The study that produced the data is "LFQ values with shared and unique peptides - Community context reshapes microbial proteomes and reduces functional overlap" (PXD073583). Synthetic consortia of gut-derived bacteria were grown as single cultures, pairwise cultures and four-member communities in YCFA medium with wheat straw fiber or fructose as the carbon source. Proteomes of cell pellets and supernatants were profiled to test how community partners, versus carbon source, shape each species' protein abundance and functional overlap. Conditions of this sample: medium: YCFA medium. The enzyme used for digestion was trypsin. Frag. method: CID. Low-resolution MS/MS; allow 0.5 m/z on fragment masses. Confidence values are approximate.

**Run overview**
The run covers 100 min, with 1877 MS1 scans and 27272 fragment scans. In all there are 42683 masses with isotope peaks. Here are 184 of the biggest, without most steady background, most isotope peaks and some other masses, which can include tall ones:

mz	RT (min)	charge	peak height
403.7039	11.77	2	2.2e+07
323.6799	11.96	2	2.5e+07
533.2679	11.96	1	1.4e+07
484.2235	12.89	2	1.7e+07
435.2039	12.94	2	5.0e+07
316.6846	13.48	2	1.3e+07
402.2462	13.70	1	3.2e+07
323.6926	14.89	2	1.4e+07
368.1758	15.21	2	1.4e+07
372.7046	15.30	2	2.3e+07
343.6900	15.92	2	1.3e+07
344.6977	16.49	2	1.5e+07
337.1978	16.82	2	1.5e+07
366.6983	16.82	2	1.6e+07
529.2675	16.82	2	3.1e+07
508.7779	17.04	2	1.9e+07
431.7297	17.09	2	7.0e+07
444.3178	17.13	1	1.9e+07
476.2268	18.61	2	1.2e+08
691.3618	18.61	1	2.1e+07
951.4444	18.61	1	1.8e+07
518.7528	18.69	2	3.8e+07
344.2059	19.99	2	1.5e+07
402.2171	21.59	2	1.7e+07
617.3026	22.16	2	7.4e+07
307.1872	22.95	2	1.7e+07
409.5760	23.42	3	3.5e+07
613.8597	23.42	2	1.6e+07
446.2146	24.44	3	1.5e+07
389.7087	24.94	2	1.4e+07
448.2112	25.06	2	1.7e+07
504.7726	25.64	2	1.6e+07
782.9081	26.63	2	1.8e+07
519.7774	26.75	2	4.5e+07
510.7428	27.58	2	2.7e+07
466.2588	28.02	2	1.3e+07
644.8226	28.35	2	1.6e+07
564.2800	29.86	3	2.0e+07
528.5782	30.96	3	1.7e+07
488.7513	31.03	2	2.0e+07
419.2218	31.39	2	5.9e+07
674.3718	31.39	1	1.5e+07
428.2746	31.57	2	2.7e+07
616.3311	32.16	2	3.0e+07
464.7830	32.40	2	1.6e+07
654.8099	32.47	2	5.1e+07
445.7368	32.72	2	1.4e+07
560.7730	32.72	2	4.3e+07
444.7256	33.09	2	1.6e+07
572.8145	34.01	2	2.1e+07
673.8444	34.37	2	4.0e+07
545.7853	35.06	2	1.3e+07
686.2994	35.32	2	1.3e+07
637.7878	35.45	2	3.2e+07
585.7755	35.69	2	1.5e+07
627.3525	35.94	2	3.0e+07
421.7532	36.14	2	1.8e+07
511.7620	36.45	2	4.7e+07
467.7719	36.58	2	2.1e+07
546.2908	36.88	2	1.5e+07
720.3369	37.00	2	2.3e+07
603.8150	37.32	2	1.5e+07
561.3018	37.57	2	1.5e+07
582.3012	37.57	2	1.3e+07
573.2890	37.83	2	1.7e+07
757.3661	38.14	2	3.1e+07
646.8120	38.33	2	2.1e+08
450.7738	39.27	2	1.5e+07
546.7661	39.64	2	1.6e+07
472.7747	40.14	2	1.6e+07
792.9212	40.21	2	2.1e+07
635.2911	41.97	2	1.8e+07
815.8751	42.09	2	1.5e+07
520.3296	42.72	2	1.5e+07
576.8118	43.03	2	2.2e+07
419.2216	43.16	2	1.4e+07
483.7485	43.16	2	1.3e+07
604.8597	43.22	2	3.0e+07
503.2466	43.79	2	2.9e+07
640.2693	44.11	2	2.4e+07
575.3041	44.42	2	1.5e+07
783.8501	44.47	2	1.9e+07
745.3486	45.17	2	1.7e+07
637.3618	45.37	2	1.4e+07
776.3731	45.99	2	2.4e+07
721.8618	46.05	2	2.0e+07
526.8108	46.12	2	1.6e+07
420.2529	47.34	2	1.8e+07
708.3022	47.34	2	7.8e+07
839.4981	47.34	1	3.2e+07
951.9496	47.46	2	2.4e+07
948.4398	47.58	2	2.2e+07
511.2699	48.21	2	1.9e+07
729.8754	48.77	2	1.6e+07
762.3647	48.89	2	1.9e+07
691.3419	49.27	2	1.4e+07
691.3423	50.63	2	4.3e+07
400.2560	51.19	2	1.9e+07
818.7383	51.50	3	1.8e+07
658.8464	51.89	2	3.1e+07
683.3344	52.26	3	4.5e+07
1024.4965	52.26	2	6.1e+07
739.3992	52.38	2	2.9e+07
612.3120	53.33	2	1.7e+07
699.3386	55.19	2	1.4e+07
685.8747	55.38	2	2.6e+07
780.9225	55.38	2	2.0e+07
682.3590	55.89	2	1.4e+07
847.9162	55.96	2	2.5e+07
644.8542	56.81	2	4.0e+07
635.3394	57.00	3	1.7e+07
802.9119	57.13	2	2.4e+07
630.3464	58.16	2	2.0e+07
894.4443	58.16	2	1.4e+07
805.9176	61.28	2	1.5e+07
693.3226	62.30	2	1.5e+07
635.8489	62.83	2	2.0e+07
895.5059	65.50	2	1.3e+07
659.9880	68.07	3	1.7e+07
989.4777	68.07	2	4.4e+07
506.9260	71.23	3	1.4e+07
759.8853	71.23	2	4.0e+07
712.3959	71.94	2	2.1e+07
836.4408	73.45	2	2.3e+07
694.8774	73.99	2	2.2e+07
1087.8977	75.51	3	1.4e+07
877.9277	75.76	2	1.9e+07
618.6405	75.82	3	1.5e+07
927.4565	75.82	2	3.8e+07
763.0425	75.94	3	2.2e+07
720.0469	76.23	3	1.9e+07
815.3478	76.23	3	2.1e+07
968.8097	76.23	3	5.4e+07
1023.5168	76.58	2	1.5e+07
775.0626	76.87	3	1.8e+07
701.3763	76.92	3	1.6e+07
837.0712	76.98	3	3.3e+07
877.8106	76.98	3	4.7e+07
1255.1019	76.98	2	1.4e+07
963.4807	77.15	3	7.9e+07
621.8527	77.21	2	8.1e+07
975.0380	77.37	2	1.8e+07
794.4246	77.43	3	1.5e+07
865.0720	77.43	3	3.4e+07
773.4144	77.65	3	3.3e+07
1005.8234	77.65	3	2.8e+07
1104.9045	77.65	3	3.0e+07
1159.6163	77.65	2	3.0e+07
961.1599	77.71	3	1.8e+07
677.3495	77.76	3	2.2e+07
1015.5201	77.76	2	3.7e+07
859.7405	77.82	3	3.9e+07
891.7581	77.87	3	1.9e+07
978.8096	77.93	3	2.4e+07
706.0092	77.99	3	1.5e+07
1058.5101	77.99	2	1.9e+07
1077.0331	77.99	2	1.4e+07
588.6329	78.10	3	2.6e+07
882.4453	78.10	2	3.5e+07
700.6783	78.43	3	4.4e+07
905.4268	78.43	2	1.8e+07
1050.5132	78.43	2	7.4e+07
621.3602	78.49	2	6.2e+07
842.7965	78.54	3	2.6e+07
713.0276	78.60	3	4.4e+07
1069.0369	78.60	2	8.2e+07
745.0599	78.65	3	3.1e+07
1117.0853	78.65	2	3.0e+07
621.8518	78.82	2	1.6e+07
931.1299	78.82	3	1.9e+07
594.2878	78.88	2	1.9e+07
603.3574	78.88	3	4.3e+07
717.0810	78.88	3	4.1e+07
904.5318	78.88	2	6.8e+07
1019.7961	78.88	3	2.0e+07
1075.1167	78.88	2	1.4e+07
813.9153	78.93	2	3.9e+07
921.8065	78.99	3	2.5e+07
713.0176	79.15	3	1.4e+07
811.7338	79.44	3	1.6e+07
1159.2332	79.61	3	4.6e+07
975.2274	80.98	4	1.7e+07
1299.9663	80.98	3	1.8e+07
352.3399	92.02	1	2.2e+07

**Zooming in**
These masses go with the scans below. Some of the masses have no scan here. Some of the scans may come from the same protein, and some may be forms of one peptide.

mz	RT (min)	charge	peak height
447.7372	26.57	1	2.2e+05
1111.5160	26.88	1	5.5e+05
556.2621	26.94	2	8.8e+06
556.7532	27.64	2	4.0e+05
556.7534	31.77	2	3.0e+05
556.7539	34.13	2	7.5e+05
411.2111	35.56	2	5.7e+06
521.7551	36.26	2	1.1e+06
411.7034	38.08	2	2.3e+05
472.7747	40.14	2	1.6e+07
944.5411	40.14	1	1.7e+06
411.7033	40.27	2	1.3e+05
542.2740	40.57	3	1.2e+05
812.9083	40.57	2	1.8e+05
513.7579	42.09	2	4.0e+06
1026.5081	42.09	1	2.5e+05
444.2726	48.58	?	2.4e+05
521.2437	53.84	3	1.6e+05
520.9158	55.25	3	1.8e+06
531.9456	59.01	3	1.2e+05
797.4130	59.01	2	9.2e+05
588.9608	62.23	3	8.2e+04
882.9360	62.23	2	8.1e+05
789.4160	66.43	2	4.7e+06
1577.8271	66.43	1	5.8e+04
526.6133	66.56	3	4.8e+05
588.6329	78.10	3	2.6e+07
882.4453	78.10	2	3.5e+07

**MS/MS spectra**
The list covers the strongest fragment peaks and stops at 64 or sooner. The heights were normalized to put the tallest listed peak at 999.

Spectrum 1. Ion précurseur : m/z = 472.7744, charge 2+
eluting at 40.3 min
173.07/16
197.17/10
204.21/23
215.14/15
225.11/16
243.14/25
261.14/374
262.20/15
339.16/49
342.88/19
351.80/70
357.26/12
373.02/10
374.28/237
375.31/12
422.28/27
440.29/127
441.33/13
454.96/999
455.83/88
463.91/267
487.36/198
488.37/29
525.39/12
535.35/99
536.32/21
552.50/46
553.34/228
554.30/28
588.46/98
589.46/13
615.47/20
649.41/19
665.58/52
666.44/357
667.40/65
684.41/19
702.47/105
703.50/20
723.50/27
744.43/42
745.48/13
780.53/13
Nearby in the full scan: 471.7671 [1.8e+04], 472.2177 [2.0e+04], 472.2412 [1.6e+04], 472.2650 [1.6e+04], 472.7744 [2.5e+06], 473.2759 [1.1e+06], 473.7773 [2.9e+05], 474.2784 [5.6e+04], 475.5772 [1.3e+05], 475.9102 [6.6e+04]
Ions assigned: y_2+ = 204.21; y_3+ = 261.14; y_4+ = 374.28; y_5+ = 487.36; y_6+ = 588.46; y_7+ = 702.47; y_7++ = 351.80; b_3-H2O+ = 339.16; b_4-H2O+ = 440.29; b_5-H2O+ = 553.34; b_6-H2O+ = 666.44; b_7-H2O+ = 723.50; precursor-H2O++ = 463.91; y_4+ isotope = 375.31; y_5+ isotope = 488.37; y_6+ isotope = 589.46; y_7+ isotope = 703.50
Sequence: ELNTLIGGK
Confidence in the match: 99%
Could also be: none close

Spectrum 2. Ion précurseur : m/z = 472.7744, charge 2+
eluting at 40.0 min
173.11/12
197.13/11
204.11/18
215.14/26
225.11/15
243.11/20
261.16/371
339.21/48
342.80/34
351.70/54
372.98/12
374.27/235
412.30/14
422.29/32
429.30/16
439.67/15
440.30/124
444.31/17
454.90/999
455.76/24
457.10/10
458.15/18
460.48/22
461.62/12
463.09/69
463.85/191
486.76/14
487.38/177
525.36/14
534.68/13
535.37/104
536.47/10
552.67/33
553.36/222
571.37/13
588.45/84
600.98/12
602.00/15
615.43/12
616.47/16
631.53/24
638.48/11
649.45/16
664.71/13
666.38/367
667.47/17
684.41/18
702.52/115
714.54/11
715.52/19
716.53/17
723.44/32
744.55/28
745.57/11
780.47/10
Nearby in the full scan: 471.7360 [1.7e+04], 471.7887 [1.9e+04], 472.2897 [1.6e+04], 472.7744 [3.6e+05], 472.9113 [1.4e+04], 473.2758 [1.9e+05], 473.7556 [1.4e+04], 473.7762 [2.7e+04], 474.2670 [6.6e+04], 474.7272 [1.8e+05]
Same precursor as scan 1 and at about the same time. Shared peaks include that scan's y_3+, y_4+, y_5+, y_6+, y_7+ and y_7++.
Ions assigned: y_3+ = 261.16; y_4+ = 374.27; y_5+ = 487.38; y_6+ = 588.45; y_7+ = 702.52; y_7++ = 351.70; b_3-H2O+ = 339.21; b_4-H2O+ = 440.30; b_5-H2O+ = 553.36; b_6-H2O+ = 666.38; b_7-H2O+ = 723.44; a_2+ = 215.14; precursor-H2O++ = 463.85
Sequence: ELNTLIGGK
Confidence in the match: 99%
Could also be: none close

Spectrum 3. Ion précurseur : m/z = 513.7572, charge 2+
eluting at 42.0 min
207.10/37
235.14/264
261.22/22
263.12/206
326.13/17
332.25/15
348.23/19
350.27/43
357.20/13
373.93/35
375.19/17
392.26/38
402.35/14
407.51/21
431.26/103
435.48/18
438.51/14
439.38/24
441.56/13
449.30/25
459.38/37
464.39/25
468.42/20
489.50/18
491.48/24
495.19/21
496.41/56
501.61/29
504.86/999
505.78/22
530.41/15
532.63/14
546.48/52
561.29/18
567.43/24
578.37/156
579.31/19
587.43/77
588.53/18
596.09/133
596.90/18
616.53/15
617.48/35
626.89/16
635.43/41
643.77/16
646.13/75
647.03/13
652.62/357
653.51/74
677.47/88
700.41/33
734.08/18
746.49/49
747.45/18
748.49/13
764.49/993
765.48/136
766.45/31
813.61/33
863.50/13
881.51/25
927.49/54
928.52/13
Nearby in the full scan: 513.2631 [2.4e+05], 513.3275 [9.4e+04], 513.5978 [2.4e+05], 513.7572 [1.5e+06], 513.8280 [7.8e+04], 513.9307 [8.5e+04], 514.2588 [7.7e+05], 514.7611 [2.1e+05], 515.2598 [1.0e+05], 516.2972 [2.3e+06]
Ions assigned: y_2+ = 261.22; y_3+ = 392.26; y_4+ = 578.37; y_5+ = 677.47; y_6+ = 764.49; y_7+ = 927.49; y_7++ = 464.39; b_2+ = 263.12; b_3+ = 350.27; b_4+ = 449.30; b_5+ = 635.43; b_6+ = 766.45; y_6-H2O+ = 746.49; b_4-H2O+ = 431.26; b_5-H2O+ = 617.48; a_2+ = 235.14; precursor-H2O++ = 504.86; y_4+ isotope = 579.31; y_6+ isotope = 765.48; y_7+ isotope = 928.52
Sequence: VYSVWMNK
Confidence in the match: 99%
Could also be: none close

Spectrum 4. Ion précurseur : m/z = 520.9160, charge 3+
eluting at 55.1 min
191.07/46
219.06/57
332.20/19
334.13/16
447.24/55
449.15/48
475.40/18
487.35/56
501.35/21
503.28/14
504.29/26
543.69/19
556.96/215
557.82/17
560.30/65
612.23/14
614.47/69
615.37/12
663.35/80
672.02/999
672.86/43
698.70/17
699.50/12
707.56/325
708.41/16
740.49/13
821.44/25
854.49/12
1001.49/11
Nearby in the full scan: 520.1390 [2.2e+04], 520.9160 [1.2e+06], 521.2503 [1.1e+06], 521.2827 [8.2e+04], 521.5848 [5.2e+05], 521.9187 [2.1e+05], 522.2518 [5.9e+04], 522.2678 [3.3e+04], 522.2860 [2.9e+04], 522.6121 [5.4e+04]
Ions assigned: y_3+ = 332.20; y_4+ = 447.24; y_5+ = 560.30; y_7+ = 821.44; y_9++ = 556.96; y_10++ = 614.47; y_11++ = 672.02; y_12++ = 707.56; b_2+ = 219.06; b_3+ = 334.13; b_4+ = 449.15; b_5+ = 612.23; b_8+ = 1001.49; b_8++ = 501.35; a_2+ = 191.07
Sequence: FADDYKNFLDNAK
Confidence in the match: 99%
Could also be: none close

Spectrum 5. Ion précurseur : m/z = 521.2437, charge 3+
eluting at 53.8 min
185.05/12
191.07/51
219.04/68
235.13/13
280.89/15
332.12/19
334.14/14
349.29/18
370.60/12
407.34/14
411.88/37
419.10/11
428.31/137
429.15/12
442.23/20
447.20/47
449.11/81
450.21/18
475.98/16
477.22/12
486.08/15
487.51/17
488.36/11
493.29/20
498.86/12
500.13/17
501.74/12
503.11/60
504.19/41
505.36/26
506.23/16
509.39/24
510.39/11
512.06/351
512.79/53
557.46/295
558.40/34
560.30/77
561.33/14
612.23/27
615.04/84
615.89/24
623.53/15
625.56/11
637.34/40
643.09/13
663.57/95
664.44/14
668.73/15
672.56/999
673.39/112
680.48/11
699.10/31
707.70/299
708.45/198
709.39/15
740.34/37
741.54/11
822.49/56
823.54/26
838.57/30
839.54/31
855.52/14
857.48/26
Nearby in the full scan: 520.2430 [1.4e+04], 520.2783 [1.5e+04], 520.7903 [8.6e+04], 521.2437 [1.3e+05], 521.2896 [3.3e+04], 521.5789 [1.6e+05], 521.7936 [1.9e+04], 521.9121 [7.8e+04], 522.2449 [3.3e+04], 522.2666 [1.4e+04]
Against scan 4, this peptide measures about 0.98 Da heavier. Recurring here: that scan's b_2+, b_4+, b_5+, y_4+, y_5+ and y_12++.
Ions assigned: y_4+ = 447.20; y_5+ = 560.30; y_7+ = 822.49; y_7++ = 411.88; y_9++ = 557.46; y_10++ = 615.04; y_11++ = 672.56; y_12++ = 707.70; b_2+ = 219.04; b_4+ = 449.11; b_5+ = 612.23; b_6+ = 740.34; b_7++ = 428.31; a_2+ = 191.07; y_11-H2O++ or b_11-H2O++ = 663.57; b_4+ isotope = 450.21; y_5+ isotope = 561.33; y_7+ isotope = 823.54
Sequence: FADDYKN[Deamidated]FLDNAK
Confidence in the match: 98%
Could also be: none close

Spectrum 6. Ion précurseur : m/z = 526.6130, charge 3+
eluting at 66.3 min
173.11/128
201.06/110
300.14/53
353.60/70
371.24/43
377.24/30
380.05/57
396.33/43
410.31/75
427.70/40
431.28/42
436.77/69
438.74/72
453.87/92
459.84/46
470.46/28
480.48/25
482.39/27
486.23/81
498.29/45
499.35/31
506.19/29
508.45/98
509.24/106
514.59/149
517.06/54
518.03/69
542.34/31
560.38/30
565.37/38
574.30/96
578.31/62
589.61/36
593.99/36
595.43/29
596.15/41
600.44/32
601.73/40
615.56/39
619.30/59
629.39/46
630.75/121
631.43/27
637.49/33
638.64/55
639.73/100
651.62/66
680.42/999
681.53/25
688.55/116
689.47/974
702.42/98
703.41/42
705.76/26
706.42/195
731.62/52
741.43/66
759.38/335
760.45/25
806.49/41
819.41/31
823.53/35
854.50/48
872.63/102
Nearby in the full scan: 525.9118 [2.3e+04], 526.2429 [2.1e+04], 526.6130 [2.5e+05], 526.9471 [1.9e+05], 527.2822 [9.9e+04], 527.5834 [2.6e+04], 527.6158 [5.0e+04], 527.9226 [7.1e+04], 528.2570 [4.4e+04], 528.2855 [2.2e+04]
Ions assigned: y_4+ = 486.23; y_6+ = 702.42; y_7+ = 759.38; y_8+ = 872.63; y_8++ = 436.77; y_10++ = 574.30; y_11++ = 639.73; y_12++ = 689.47; b_2+ = 201.06; b_3+ = 300.14; b_4+ = 431.28; b_5+ = 578.31; b_6+ = 706.42; b_7+ = 819.41; b_8++ = 438.74; y_11-H2O++ = 630.75; y_12-H2O++ = 680.42; a_2+ = 173.11; y_6+ isotope = 703.41; y_7+ isotope = 760.45
Sequence: SIVMFQIGSEPLEK
Confidence in the match: 99%
Could also be: none close

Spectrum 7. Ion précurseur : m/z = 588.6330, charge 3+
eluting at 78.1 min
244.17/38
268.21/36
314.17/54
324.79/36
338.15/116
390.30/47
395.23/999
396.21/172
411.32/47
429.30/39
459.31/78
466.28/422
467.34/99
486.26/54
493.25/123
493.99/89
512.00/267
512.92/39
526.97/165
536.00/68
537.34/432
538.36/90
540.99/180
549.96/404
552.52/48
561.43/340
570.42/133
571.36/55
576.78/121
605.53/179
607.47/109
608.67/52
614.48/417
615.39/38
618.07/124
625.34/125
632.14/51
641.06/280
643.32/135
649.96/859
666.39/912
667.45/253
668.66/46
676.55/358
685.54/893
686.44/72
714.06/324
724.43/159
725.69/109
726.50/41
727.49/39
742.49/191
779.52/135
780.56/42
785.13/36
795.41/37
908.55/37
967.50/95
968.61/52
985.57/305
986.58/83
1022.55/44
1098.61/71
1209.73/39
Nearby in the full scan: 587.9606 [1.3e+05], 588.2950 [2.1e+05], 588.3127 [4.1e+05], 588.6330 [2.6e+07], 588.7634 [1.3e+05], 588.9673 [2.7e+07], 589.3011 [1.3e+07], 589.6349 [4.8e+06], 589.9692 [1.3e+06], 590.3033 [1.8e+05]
Ions assigned: y_2+ = 338.15; y_3+ = 395.23; y_4+ = 466.28; y_5+ = 537.34; y_6+ = 666.39; y_7+ = 779.52; y_7++ = 390.30; y_8+ = 908.55; y_9+ = 1022.55; y_9++ = 512.00; y_10++ = 561.43; y_11++ = 618.07; b_3+ = 314.17; b_4+ = 429.30; b_6+ = 643.32; b_7+ = 742.49; b_9+ = 985.57; b_9++ = 493.25; b_10+ = 1098.61; b_10++ = 549.96; b_11++ = 614.48; b_12++ = 649.96; b_13++ = 685.54; b_14++ = 714.06; b_15++ = 795.41; y_10-H2O++ = 552.52; b_4-H2O+ = 411.32; b_6-H2O+ = 625.34; b_7-H2O+ = 724.43; b_9-H2O+ = 967.50; b_10-H2O++ = 540.99; b_11-H2O+ = 1209.73; b_11-H2O++ = 605.53; b_12-H2O++ = 641.06; b_13-H2O++ = 676.55; y_3+ isotope = 396.21; y_4+ isotope = 467.34; y_5+ isotope = 538.36; y_6+ isotope = 667.45; y_7+ isotope = 780.56; b_9-H2O+ isotope = 968.61; b_9+ isotope = 986.58
Sequence: EAIDTIVNEIEAAGYR
Confidence in the match: 99%
Could also be: none close

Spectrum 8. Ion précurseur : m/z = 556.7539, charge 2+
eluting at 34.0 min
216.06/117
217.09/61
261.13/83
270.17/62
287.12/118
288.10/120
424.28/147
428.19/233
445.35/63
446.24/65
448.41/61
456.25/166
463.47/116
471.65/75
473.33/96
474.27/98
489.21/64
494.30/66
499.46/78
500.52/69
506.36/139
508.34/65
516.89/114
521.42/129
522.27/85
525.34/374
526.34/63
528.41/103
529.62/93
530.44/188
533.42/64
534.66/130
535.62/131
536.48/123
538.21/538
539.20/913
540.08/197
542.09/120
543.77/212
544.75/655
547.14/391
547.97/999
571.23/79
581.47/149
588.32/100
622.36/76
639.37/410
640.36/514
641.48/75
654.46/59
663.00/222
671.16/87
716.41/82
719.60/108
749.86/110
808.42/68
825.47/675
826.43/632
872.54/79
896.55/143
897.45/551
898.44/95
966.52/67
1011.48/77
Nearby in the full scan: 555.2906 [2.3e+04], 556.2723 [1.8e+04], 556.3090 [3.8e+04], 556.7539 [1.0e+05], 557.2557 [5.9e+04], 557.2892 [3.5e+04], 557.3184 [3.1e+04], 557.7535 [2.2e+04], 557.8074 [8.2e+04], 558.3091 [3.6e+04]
Ions assigned: y_2+ = 261.13; y_3+ = 424.28; y_4+ = 525.34; y_5+ = 639.37; y_6+ = 825.47; y_7+ = 896.55; y_8+ = 1011.48; y_8++ = 506.36; b_3+ = 288.10; b_4+ = 474.27; b_5+ = 588.32; b_8+ = 966.52; y_4-NH3+ = 508.34; y_5-NH3+ = 622.36; y_6-NH3+ = 808.42; b_3-H2O+ = 270.17; b_4-H2O+ = 456.25; b_5-NH3+ = 571.23; a_4+ = 446.24; precursor-H2O++ = 547.97; y_4+ isotope = 526.34
Sequence: TN[Deamidated]AWNTYNK
Confidence in the match: 50%
Could also be: TNAWN[Deamidated]TYNK, probability 45%

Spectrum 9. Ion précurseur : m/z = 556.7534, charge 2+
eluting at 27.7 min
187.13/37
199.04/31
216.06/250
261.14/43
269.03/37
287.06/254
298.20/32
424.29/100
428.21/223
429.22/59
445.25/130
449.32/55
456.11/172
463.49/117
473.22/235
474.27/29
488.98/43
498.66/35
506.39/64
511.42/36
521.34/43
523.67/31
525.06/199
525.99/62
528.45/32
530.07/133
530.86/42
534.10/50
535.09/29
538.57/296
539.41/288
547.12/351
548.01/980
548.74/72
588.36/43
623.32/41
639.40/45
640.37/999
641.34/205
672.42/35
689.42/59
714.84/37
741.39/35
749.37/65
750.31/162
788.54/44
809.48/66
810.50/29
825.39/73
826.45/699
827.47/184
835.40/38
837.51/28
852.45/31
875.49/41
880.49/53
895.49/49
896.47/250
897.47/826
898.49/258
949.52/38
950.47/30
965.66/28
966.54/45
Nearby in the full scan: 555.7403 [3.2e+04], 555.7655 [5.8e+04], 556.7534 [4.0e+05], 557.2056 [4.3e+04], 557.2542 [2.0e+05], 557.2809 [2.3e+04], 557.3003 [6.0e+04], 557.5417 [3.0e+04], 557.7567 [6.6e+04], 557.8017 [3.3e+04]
Ions assigned: y_2+ = 261.14; y_3+ = 424.29; y_5+ = 640.37; y_6+ = 826.45; y_7+ = 897.47; y_7++ = 449.32; b_2+ = 216.06; b_3+ = 287.06; b_4+ = 473.22; b_5+ = 588.36; b_6+ = 689.42; b_7+ = 852.45; b_8+ = 966.54; y_5-NH3+ = 623.32; y_7-NH3+ = 880.49; b_2-NH3+ = 199.04; b_7-NH3+ = 835.40; a_4+ = 445.25; precursor-H2O++ = 548.01; b_4+ isotope = 474.27; y_5+ isotope = 641.34; y_6+ isotope = 827.47; y_7+ isotope = 898.49
Sequence: TNAWN[Deamidated]TYNK
Confidence in the match: 98%
Could also be: none close

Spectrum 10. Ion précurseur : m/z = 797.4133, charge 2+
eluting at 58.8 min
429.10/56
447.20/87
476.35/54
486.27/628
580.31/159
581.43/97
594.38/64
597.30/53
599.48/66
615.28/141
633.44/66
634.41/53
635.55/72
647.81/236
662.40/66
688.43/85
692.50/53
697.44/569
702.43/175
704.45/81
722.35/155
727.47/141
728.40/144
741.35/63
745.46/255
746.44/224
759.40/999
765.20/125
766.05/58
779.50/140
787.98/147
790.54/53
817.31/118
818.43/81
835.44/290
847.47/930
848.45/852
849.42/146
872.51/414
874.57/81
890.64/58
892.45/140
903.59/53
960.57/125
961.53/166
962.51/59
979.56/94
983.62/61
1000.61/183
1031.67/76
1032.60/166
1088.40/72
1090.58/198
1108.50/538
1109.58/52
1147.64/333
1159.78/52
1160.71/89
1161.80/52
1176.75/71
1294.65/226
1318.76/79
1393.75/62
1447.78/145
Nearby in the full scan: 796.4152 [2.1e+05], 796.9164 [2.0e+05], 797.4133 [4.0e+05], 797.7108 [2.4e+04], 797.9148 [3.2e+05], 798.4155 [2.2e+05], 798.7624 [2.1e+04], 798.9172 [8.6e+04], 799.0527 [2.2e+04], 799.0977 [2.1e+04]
Compared with scan 6, this peptide measures about 15.99 Da heavier. Shared peaks include that scan's y_4+, y_6+, y_7+ and y_8+. Shifted by that mass, divided by the ion's charge: scan 6's b_4+ to 447.20, b_5+ to 594.38, b_6+ to 722.35, b_7+ to 835.44, y_11++ to 647.81.
Ions assigned: y_4+ = 486.27; y_5+ = 615.28; y_6+ = 702.43; y_7+ = 759.40; y_8+ = 872.51; y_9+ = 1000.61; y_10+ = 1147.64; y_11+ = 1294.65; y_11++ = 647.81; y_12+ = 1393.75; y_12++ = 697.44; b_4+ = 447.20; b_5+ = 594.38; b_6+ = 722.35; b_7+ = 835.44; b_8+ = 892.45; b_9+ = 979.56; b_10+ = 1108.50; b_12+ = 1318.76; b_13+ = 1447.78; y_5-H2O+ = 597.30; y_7-H2O+ = 741.35; y_9-NH3+ = 983.62; y_12-H2O++ = 688.43; b_4-H2O+ = 429.10; b_6-H2O+ = 704.45; b_9-H2O+ = 961.53; b_10-H2O+ = 1090.58; b_10+ isotope = 1109.58
Sequence: SIVM[Oxidation]FQIGSEPLEK
Confidence in the match: 99%
Could also be: none close

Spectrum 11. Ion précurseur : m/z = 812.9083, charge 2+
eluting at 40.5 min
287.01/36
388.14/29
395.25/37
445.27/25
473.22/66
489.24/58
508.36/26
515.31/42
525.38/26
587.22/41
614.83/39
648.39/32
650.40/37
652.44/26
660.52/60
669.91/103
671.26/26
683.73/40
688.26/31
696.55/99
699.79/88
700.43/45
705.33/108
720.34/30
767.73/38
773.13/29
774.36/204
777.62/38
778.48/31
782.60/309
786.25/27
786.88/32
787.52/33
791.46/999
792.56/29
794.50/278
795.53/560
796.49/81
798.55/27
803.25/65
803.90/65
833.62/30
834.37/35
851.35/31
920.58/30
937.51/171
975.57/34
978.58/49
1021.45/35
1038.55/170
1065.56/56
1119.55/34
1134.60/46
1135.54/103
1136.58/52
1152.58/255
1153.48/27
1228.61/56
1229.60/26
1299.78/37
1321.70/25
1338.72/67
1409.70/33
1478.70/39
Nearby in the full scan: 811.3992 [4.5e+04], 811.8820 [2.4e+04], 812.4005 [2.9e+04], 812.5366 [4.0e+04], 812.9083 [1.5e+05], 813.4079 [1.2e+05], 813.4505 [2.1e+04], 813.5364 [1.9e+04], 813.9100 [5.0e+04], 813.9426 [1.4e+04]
Relative to scan 9, this peptide measures about 512.31 Da heavier. Shared peaks include that scan's b_3+ and b_4+. Shifted by that mass, divided by the ion's charge: scan 9's b_8+ to 1478.70 (b_12+ here), y_5+ to 1152.58 (y_9+ here), y_6+ to 1338.72 (y_10+ here), y_7+ to 1409.70 (y_11+ here), y_7++ to 705.33 (y_11++ here).
Ions assigned: y_4+ = 489.24; y_5+ = 660.52; y_6+ = 774.36; y_7+ = 937.51; y_8+ = 1038.55; y_9+ = 1152.58; y_10+ = 1338.72; y_10++ = 669.91; y_11+ = 1409.70; y_11++ = 705.33; b_3+ = 287.01; b_4+ = 473.22; b_5+ = 587.22; b_6+ = 688.26; b_7+ = 851.35; b_12+ = 1478.70; y_7-NH3+ = 920.58; y_8-NH3+ = 1021.45; y_9-H2O+ = 1134.60; y_9-NH3+ = 1135.54; y_10-NH3+ = 1321.70; y_11-H2O++ = 696.55; b_6-NH3+ = 671.26; b_7-NH3+ = 834.37; b_9-NH3+ = 1119.55; a_4+ = 445.27; precursor-H2O++ = 803.90; y_9+ isotope = 1153.48
Sequence: TNAWNTYNK[Carbamyl]TQLK
Confidence in the match: 90%
Could also be: none close

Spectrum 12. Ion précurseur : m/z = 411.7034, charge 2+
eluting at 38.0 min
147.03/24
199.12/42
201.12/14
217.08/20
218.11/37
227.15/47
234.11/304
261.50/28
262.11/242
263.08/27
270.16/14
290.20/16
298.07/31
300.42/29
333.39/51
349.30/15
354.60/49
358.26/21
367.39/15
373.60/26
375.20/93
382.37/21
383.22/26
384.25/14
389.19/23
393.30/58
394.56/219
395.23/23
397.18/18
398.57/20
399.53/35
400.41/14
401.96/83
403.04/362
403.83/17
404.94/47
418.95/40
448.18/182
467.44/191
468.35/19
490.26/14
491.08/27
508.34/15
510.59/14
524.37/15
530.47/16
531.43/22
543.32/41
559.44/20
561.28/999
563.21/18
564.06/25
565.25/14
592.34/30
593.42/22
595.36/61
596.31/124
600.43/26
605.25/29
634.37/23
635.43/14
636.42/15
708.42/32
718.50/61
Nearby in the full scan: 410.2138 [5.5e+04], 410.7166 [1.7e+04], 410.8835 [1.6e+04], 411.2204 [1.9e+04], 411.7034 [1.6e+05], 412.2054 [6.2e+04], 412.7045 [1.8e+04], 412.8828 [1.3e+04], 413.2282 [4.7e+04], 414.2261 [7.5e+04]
Ions assigned: y_1+ = 147.03; y_2+ = 218.11; y_4+ = 448.18; y_5+ = 561.28; y_6+ = 708.42; b_2+ = 262.11; b_3+ = 375.20; b_5+ = 605.25; y_5-H2O+ = 543.32; b_3-NH3+ = 358.26; a_2+ = 234.11; precursor-H2O++ = 403.04
Sequence: NFLDN[Deamidated]AK
Confidence in the match: 99%
Could also be: none close

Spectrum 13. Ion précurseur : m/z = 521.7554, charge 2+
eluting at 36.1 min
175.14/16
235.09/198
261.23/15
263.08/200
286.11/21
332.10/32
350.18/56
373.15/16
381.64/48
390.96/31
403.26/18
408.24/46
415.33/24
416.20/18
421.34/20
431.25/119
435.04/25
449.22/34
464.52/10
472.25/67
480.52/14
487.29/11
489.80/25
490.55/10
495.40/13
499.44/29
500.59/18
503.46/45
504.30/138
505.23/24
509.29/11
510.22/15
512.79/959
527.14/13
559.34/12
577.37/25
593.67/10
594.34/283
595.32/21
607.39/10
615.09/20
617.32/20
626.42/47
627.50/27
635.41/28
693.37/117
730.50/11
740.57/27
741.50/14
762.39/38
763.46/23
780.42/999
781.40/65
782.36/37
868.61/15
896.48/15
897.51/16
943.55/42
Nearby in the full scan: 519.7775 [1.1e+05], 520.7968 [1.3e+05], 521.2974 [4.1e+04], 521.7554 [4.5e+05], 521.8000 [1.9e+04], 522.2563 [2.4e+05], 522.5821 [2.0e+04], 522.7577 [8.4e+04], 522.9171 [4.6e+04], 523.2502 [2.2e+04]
Relative to scan 3, this peptide measures about 16.00 Da heavier. Shared peaks include scan 3's b_2+, b_3+, b_4+, b_5+ and y_2+. Shifted by that mass: scan 3's b_6+ to 782.36, y_3+ to 408.24, y_4+ to 594.34, y_5+ to 693.37, y_6+ to 780.42.
Ions assigned: y_2+ = 261.23; y_3+ = 408.24; y_4+ = 594.34; y_5+ = 693.37; y_6+ = 780.42; y_7+ = 943.55; y_7++ = 472.25; b_2+ = 263.08; b_3+ = 350.18; b_4+ = 449.22; b_5+ = 635.41; b_6+ = 782.36; b_7+ = 896.48; y_4-NH3+ = 577.37; y_6-H2O+ = 762.39; b_3-H2O+ = 332.10; b_4-H2O+ = 431.25; b_5-H2O+ = 617.32; a_2+ = 235.09; a_4+ = 421.34; precursor-H2O++ = 512.79; y_4+ isotope = 595.32; y_6+ isotope = 781.40
Sequence: VYSVWM[Oxidation]NK
Confidence in the match: 99%
Could also be: none close

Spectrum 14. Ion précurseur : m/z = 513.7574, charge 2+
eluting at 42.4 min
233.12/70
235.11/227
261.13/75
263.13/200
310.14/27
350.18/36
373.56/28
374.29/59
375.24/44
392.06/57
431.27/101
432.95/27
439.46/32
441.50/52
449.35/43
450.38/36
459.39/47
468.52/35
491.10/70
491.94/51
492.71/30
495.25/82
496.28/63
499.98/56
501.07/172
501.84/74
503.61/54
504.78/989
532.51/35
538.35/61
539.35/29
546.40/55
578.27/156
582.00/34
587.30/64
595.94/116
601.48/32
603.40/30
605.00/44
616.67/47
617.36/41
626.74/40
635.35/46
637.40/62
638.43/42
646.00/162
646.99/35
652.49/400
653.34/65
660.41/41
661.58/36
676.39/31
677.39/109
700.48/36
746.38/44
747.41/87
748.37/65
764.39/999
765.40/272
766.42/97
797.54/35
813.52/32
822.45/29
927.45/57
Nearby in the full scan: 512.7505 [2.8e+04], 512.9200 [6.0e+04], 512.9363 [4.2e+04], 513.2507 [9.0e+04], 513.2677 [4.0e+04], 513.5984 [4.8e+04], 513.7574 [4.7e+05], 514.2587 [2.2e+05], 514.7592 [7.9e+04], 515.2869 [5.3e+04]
The same precursor as scan 3 and at about the same time. Shared peaks include scan 3's b_3+, b_4+, b_5+, y_2+, y_4+, y_5+, y_6+ and y_7+.
Ions assigned: y_2+ = 261.13; y_4+ = 578.27; y_5+ = 677.39; y_6+ = 764.39; y_7+ = 927.45; b_2+ = 263.13; b_3+ = 350.18; b_4+ = 449.35; b_5+ = 635.35; y_6-H2O+ = 746.38; y_6-NH3+ = 747.41; b_4-H2O+ = 431.27; b_5-H2O+ = 617.36; a_2+ = 235.11; precursor-H2O++ = 504.78; y_6+ isotope = 765.40
Sequence: VYSVWMNK
Confidence in the match: 99%
Could also be: none close

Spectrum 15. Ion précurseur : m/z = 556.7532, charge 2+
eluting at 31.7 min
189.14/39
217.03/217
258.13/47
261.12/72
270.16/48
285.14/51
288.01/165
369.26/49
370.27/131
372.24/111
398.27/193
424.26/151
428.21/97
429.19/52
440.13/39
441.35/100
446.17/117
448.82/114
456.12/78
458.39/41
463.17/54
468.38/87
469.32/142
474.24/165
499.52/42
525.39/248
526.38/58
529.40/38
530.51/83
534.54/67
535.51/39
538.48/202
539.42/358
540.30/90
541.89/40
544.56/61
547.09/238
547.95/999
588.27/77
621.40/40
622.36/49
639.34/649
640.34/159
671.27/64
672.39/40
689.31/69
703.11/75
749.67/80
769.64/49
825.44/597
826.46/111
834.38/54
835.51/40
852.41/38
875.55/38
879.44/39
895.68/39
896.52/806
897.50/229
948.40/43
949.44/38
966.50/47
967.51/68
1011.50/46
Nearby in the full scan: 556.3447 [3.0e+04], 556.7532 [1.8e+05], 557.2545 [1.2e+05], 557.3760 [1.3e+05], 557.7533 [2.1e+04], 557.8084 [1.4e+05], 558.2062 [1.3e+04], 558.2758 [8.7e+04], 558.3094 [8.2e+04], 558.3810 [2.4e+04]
Same precursor as scan 9, but 4 min later. A modification may sit on another residue here, which would move the fragments between the two sites. Shared peaks include scan 9's b_5+, b_6+, b_7+, b_8+, y_2+, y_3+ and y_7++.
Ions assigned: y_2+ = 261.12; y_3+ = 424.26; y_4+ = 525.39; y_5+ = 639.34; y_6+ = 825.44; y_7+ = 896.52; y_7++ = 448.82; y_8+ = 1011.50; b_2+ = 217.03; b_3+ = 288.01; b_4+ = 474.24; b_5+ = 588.27; b_6+ = 689.31; b_7+ = 852.41; b_8+ = 966.50; y_5-H2O+ = 621.40; y_5-NH3+ = 622.36; y_7-NH3+ = 879.44; b_3-H2O+ = 270.16; b_4-H2O+ = 456.12; b_6-H2O+ = 671.27; b_7-H2O+ = 834.38; b_8-H2O+ = 948.40; a_2+ = 189.14; precursor-H2O++ = 547.95; y_4+ isotope = 526.38; y_5+ isotope = 640.34; y_6+ isotope = 826.46; y_7+ isotope = 897.50
Sequence: TN[Deamidated]AWNTYNK
Confidence in the match: 98%
Could also be: none close

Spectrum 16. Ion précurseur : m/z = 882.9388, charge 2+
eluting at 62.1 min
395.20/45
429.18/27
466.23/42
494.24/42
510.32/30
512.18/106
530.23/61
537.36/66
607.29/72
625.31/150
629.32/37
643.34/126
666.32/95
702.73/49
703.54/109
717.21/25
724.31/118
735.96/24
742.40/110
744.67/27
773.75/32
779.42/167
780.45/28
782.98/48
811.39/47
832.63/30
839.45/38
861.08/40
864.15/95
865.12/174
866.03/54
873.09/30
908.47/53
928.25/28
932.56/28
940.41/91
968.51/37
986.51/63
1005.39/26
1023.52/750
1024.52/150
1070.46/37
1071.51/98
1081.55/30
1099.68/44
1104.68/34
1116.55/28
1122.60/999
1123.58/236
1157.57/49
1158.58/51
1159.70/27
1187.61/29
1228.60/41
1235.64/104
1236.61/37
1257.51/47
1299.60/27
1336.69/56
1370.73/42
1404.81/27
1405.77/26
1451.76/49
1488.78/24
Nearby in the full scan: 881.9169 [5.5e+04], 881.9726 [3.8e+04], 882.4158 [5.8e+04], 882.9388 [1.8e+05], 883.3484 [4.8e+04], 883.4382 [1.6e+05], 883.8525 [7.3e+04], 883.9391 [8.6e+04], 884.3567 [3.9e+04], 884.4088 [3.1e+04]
Against scan 7, the neutral mass is about 0.99 Da heavier. Shared peaks include scan 7's b_6+, b_7+, y_3+, y_4+, y_5+, y_6+, y_7+ and y_8+.
Ions assigned: y_3+ = 395.20; y_4+ = 466.23; y_5+ = 537.36; y_6+ = 666.32; y_7+ = 779.42; y_8+ = 908.47; y_9+ = 1023.52; y_10+ = 1122.60; y_11+ = 1235.64; y_12+ = 1336.69; y_13+ = 1451.76; y_14++ = 782.98; b_4+ = 429.18; b_5+ = 530.23; b_6+ = 643.34; b_7+ = 742.40; b_9+ = 986.51; b_10+ = 1099.68; b_11+ = 1228.60; b_12+ = 1299.60; b_13+ = 1370.73; y_9-H2O+ = 1005.39; b_6-H2O+ = 625.31; b_7-H2O+ = 724.31; b_8-H2O+ = 839.45; b_9-H2O+ = 968.51; b_10-H2O+ = 1081.55; a_10+ = 1071.51; b_5-H2O+ or y_9++ = 512.18; y_7+ isotope = 780.45; y_9+ isotope = 1024.52; y_10+ isotope = 1123.58; y_11+ isotope = 1236.61
Sequence: EAIDTIVN[Deamidated]EIEAAGYR
Confidence in the match: 99%
Could also be: none close

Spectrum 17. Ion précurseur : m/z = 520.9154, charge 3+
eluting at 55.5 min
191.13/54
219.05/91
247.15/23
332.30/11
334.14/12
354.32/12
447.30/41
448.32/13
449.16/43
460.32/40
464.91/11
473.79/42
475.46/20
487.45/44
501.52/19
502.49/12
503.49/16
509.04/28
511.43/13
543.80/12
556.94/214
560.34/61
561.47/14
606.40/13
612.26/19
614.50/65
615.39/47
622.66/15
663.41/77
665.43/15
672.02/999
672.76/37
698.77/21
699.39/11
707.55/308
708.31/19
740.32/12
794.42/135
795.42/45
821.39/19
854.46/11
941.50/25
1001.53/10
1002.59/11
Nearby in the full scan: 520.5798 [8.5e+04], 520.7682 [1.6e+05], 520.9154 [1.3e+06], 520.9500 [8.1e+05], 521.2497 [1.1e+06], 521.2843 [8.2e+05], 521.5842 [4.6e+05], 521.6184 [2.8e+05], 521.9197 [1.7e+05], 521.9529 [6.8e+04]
The same precursor as scan 4 and at about the same time. The peaks in common include that scan's b_2+, b_4+, y_4+, y_5+, y_9++, y_10++ and y_11++.
Ions assigned: y_4+ = 447.30; y_5+ = 560.34; y_9++ = 556.94; y_10++ = 614.50; y_11++ = 672.02; b_2+ = 219.05; b_4+ = 449.16; a_2+ = 191.13; y_12++ or y_6+ = 707.55; y_4+ isotope = 448.32; y_5+ isotope = 561.47
Sequence: FADDYKNFLDNAK
Confidence in the match: 99%
Could also be: none close

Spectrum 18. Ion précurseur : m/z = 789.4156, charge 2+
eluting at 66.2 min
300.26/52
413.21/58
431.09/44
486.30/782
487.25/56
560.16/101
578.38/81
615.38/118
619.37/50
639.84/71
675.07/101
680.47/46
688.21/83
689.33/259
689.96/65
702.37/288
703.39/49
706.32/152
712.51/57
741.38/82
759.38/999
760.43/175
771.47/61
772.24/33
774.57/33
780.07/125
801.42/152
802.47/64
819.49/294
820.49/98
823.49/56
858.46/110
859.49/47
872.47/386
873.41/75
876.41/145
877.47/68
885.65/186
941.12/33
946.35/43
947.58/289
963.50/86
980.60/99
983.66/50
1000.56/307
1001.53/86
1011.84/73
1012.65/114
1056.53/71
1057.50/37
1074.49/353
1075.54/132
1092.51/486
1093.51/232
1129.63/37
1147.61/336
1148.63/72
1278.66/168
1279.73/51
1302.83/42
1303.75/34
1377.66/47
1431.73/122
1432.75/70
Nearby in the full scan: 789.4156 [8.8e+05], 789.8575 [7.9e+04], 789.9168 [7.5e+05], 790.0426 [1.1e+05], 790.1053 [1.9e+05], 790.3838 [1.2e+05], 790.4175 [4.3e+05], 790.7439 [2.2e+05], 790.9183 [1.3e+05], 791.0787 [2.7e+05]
Same neutral mass as scan 6, at another charge and at about the same time. The peaks in common include that scan's b_5+, b_6+, b_7+, y_4+, y_6+, y_7+, y_8+ and y_11++.
Ions assigned: y_4+ = 486.30; y_5+ = 615.38; y_6+ = 702.37; y_7+ = 759.38; y_8+ = 872.47; y_9+ = 1000.56; y_10+ = 1147.61; y_11+ = 1278.66; y_11++ = 639.84; y_12+ = 1377.66; b_3+ = 300.26; b_4+ = 431.09; b_5+ = 578.38; b_6+ = 706.32; b_7+ = 819.49; b_8+ = 876.41; b_9+ = 963.50; b_10+ = 1092.51; b_12+ = 1302.83; b_13+ = 1431.73; y_7-H2O+ = 741.38; y_10-H2O+ = 1129.63; y_12-H2O++ = 680.47; b_4-H2O+ = 413.21; b_5-H2O+ = 560.16; b_6-H2O+ = 688.21; b_6-NH3+ = 689.33; b_7-H2O+ = 801.42; b_8-H2O+ = 858.46; b_10-H2O+ = 1074.49; y_4+ isotope = 487.25; y_6+ isotope = 703.39; y_7+ isotope = 760.43; b_7+ isotope = 820.49; y_8+ isotope = 873.41; b_8+ isotope = 877.47; y_9+ isotope = 1001.53; b_10+ isotope = 1093.51; y_10+ isotope = 1148.63; y_11+ isotope = 1279.73; b_12+ isotope = 1303.75; b_13+ isotope = 1432.75
Sequence: SIVMFQIGSEPLEK
Confidence in the match: 99%
Could also be: none close

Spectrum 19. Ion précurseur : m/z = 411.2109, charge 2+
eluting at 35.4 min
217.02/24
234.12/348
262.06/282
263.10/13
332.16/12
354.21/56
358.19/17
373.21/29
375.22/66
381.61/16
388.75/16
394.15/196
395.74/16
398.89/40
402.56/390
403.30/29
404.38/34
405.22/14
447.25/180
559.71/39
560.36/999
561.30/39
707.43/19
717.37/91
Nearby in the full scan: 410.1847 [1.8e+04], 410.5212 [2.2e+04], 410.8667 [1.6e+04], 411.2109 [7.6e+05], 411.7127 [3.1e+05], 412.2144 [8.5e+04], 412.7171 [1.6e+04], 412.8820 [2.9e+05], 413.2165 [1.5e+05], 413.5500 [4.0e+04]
Relative to scan 4, the neutral mass is about 739.32 Da lighter. Shared peaks include scan 4's y_3+, y_4+ and y_5+. Shifted by that mass: that scan's b_8+ to 262.06 (b_2+ here).
Ions assigned: y_3+ = 332.16; y_4+ = 447.25; y_5+ = 560.36; y_6++ = 354.21; b_2+ = 262.06; b_3+ = 375.22; b_3-NH3+ = 358.19; a_2+ = 234.12; precursor-H2O++ = 402.56; y_5+ isotope = 561.30
Sequence: NFLDNAK
Confidence in the match: 80%
Could also be: none close

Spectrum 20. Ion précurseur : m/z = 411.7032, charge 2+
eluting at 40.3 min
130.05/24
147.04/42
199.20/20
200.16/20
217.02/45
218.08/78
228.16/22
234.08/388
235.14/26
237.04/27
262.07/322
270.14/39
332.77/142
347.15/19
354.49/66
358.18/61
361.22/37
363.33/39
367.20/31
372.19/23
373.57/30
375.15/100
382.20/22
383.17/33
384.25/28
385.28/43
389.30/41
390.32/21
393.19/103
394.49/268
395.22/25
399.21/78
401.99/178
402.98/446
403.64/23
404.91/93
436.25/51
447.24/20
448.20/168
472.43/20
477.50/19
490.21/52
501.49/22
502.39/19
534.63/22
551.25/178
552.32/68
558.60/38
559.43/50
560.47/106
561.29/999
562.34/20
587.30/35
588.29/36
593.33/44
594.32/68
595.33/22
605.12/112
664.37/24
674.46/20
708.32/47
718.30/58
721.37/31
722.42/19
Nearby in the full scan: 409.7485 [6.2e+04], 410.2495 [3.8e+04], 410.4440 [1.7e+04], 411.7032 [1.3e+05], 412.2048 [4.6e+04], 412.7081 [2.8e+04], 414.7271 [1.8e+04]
The same precursor as scan 12, but 2 min later. The peaks in common include that scan's b_2+, b_3+, b_5+, y_1+, y_2+, y_4+, y_5+ and y_6+.
Ions assigned: y_1+ = 147.04; y_2+ = 218.08; y_4+ = 448.20; y_5+ = 561.29; y_6+ = 708.32; b_2+ = 262.07; b_3+ = 375.15; b_4+ = 490.21; b_5+ = 605.12; y_1-NH3+ = 130.05; b_3-NH3+ = 358.18; b_5-H2O+ = 587.30; b_5-NH3+ = 588.29; a_2+ = 234.08; a_3+ = 347.15; precursor-H2O++ = 402.98; y_5+ isotope = 562.34
Sequence: NFLDN[Deamidated]AK
Confidence in the match: 99%
Could also be: none close

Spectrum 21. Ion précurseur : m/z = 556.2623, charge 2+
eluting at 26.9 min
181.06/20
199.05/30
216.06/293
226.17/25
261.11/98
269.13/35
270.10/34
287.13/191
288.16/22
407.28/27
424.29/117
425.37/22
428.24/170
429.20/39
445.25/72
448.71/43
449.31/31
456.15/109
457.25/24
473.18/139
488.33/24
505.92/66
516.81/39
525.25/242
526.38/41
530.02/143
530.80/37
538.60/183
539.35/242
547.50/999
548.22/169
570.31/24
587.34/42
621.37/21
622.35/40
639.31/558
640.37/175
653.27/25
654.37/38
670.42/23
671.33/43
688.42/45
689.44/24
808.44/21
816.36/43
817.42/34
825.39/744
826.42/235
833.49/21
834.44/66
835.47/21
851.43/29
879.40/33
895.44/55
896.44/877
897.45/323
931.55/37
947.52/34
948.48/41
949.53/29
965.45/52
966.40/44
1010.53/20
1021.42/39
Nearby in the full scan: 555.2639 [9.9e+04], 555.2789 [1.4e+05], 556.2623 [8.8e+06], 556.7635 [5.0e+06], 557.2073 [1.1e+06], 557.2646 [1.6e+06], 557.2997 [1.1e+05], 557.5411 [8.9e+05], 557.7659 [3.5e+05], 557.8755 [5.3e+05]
Against scan 15, the neutral mass is about 0.98 Da lighter. Recurring here: scan 15's y_2+, y_3+, y_4+, y_5+, y_6+, y_7+ and y_7++.
Ions assigned: y_2+ = 261.11; y_3+ = 424.29; y_4+ = 525.25; y_5+ = 639.31; y_6+ = 825.39; y_7+ = 896.44; y_7++ = 448.71; y_8+ = 1010.53; b_2+ = 216.06; b_3+ = 287.13; b_4+ = 473.18; b_5+ = 587.34; b_6+ = 688.42; b_7+ = 851.43; b_8+ = 965.45; y_3-NH3+ = 407.28; y_5-H2O+ = 621.37; y_5-NH3+ = 622.35; y_6-NH3+ = 808.44; y_7-NH3+ = 879.40; b_2-NH3+ = 199.05; b_3-H2O+ = 269.13; b_4-NH3+ = 456.15; b_5-NH3+ = 570.31; b_6-NH3+ = 671.33; b_7-NH3+ = 834.44; b_8-NH3+ = 948.48; a_4+ = 445.25; precursor-H2O++ = 547.50; precursor-NH3++ = 548.22; y_3+ isotope = 425.37; b_4-NH3+ isotope = 457.25; y_4+ isotope = 526.38; y_5+ isotope = 640.37; b_6+ isotope = 689.44; y_6+ isotope = 826.42; b_7-NH3+ isotope = 835.47; y_7+ isotope = 897.45; b_8-NH3+ isotope = 949.53
Sequence: TNAWNTYNK
Confidence in the match: 99%
Could also be: none close

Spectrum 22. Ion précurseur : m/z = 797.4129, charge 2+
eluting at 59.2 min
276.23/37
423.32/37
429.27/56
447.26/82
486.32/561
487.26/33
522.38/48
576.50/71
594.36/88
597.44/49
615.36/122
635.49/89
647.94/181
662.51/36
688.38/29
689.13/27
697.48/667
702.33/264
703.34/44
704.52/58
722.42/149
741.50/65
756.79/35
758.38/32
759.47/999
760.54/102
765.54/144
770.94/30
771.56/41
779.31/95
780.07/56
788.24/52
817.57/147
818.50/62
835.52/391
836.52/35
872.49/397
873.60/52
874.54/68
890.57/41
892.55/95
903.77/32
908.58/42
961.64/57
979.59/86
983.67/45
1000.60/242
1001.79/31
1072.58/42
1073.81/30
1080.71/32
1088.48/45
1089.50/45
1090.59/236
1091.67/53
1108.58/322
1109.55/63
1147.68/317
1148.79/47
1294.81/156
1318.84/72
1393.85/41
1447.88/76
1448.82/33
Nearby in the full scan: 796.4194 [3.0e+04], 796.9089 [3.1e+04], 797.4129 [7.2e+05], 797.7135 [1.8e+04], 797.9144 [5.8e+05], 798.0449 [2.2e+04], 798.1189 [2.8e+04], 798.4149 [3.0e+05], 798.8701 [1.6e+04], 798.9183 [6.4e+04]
The same precursor as scan 10 and at about the same time. Recurring here: scan 10's y_7+, y_8+, y_9+, y_10+, y_11+, y_11++, y_12+ and y_12++.
Ions assigned: y_2+ = 276.23; y_4+ = 486.32; y_5+ = 615.36; y_6+ = 702.33; y_7+ = 759.47; y_8+ = 872.49; y_9+ = 1000.60; y_10+ = 1147.68; y_11+ = 1294.81; y_11++ = 647.94; y_12+ = 1393.85; y_12++ = 697.48; b_4+ = 447.26; b_5+ = 594.36; b_6+ = 722.42; b_7+ = 835.52; b_8+ = 892.55; b_9+ = 979.59; b_10+ = 1108.58; b_12+ = 1318.84; b_13+ = 1447.88; y_5-H2O+ = 597.44; y_7-H2O+ = 741.50; y_9-NH3+ = 983.67; b_4-H2O+ = 429.27; b_6-H2O+ = 704.52; b_7-H2O+ = 817.57; b_8-H2O+ = 874.54; b_9-H2O+ = 961.64; b_10-H2O+ = 1090.59; y_4+ isotope = 487.26; y_6+ isotope = 703.34; y_7+ isotope = 760.54; b_7+ isotope = 836.52; y_8+ isotope = 873.60; y_9+ isotope = 1001.79; b_10+ isotope = 1109.55; y_10+ isotope = 1148.79; b_13+ isotope = 1448.82
Sequence: SIVM[Oxidation]FQIGSEPLEK
Confidence in the match: 99%
Could also be: none close

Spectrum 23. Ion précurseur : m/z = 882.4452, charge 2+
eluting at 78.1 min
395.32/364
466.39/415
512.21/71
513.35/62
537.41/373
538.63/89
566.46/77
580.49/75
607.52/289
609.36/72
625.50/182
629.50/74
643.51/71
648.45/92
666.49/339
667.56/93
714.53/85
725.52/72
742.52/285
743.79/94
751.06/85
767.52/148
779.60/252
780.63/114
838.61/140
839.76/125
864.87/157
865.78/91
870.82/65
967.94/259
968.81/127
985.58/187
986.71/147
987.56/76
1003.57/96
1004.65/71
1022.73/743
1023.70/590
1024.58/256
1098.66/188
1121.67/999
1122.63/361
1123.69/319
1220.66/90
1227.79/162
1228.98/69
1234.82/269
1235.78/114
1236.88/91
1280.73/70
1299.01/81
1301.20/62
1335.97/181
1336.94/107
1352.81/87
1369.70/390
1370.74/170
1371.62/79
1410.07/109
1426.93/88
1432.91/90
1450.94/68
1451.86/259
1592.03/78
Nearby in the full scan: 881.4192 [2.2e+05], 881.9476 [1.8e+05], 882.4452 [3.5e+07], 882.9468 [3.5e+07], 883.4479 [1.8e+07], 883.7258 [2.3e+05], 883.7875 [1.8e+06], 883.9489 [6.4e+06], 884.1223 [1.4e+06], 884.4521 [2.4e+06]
The same neutral mass as scan 7, in a different charge state and at about the same time. The peaks in common include that scan's b_9+, b_10+, y_3+, y_4+, y_5+, y_6+, y_7+ and y_9+.
Ions assigned: y_3+ = 395.32; y_4+ = 466.39; y_5+ = 537.41; y_6+ = 666.49; y_7+ = 779.60; y_9+ = 1022.73; y_10+ = 1121.67; y_11+ = 1234.82; y_12+ = 1335.97; y_13+ = 1450.94; b_6+ = 643.51; b_7+ = 742.52; b_9+ = 985.58; b_10+ = 1098.66; b_11+ = 1227.79; b_13+ = 1369.70; b_14+ = 1426.93; y_6-H2O+ = 648.45; y_13-H2O+ = 1432.91; b_6-H2O+ = 625.50; b_7-NH3+ = 725.52; b_8-H2O+ = 838.61; b_12-H2O+ = 1280.73; b_13-NH3+ = 1352.81; a_7+ = 714.53; y_6+ isotope = 667.56; y_7+ isotope = 780.63; b_9+ isotope = 986.71; y_9+ isotope = 1023.70; y_10+ isotope = 1122.63; b_11+ isotope = 1228.98; y_11+ isotope = 1235.78; y_12+ isotope = 1336.94; b_13+ isotope = 1370.74
Sequence: EAIDTIVNEIEAAGYR
Confidence in the match: 99%
Could also be: none close

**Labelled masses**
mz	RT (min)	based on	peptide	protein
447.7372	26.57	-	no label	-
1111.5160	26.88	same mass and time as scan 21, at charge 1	TNAWNTYNK	M18 family aminopeptidase (A0A1M5ZKM1)
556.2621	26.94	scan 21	TNAWNTYNK	M18 family aminopeptidase (A0A1M5ZKM1)
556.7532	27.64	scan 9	TNAWN[Deamidated]TYNK	M18 family aminopeptidase (A0A1M5ZKM1)
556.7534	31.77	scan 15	TN[Deamidated]AWNTYNK	M18 family aminopeptidase (A0A1M5ZKM1)
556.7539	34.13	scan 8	TN[Deamidated]AWNTYNK (site uncertain)	M18 family aminopeptidase (A0A1M5ZKM1)
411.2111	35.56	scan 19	NFLDNAK (uncertain)	M18 family aminopeptidase (A0A1M5ZKM1), if the peptide is right
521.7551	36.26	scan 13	VYSVWM[Oxidation]NK	M18 family aminopeptidase (A0A1M5ZKM1)
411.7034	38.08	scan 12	NFLDN[Deamidated]AK	M18 family aminopeptidase (A0A1M5ZKM1)
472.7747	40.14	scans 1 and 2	ELNTLIGGK	M18 family aminopeptidase (A0A1M5ZKM1)
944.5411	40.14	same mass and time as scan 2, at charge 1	ELNTLIGGK	M18 family aminopeptidase (A0A1M5ZKM1)
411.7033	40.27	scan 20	NFLDN[Deamidated]AK	M18 family aminopeptidase (A0A1M5ZKM1)
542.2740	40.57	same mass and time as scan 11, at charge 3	TNAWNTYNK[Carbamyl]TQLK	M18 family aminopeptidase (A0A1M5ZKM1)
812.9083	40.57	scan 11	TNAWNTYNK[Carbamyl]TQLK	M18 family aminopeptidase (A0A1M5ZKM1)
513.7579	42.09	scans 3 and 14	VYSVWMNK	M18 family aminopeptidase (A0A1M5ZKM1)
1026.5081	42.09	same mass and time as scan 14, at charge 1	VYSVWMNK	M18 family aminopeptidase (A0A1M5ZKM1)
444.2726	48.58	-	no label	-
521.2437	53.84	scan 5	FADDYKN[Deamidated]FLDNAK	M18 family aminopeptidase (A0A1M5ZKM1)
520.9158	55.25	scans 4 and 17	FADDYKNFLDNAK	M18 family aminopeptidase (A0A1M5ZKM1)
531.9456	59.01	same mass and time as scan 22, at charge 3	SIVM[Oxidation]FQIGSEPLEK	M18 family aminopeptidase (A0A1M5ZKM1)
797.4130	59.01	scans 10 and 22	SIVM[Oxidation]FQIGSEPLEK	M18 family aminopeptidase (A0A1M5ZKM1)
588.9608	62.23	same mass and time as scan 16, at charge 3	EAIDTIVN[Deamidated]EIEAAGYR	M18 family aminopeptidase (A0A1M5ZKM1)
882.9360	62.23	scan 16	EAIDTIVN[Deamidated]EIEAAGYR	M18 family aminopeptidase (A0A1M5ZKM1)
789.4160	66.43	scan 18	SIVMFQIGSEPLEK	M18 family aminopeptidase (A0A1M5ZKM1)
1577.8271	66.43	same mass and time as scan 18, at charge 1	SIVMFQIGSEPLEK	M18 family aminopeptidase (A0A1M5ZKM1)
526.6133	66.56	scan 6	SIVMFQIGSEPLEK	M18 family aminopeptidase (A0A1M5ZKM1)
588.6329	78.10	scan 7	EAIDTIVNEIEAAGYR	M18 family aminopeptidase (A0A1M5ZKM1)
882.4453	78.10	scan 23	EAIDTIVNEIEAAGYR	M18 family aminopeptidase (A0A1M5ZKM1)

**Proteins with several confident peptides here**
- Scans 1, 2, 3, 4, 5, 6, 7, 8, 9, 10, 11, 12, 13, 14, 15, 16, 17, 18, 20, 21, 22 and 23: 8 peptides of M18 family aminopeptidase (SAMN02745229_02352, A0A1M5ZKM1, Butyrivibrio fibrisolvens). These scans cover residues 4-16, 21-33, 37-61 and 70-91 of its 497 residues. Scan 19 may belong here too.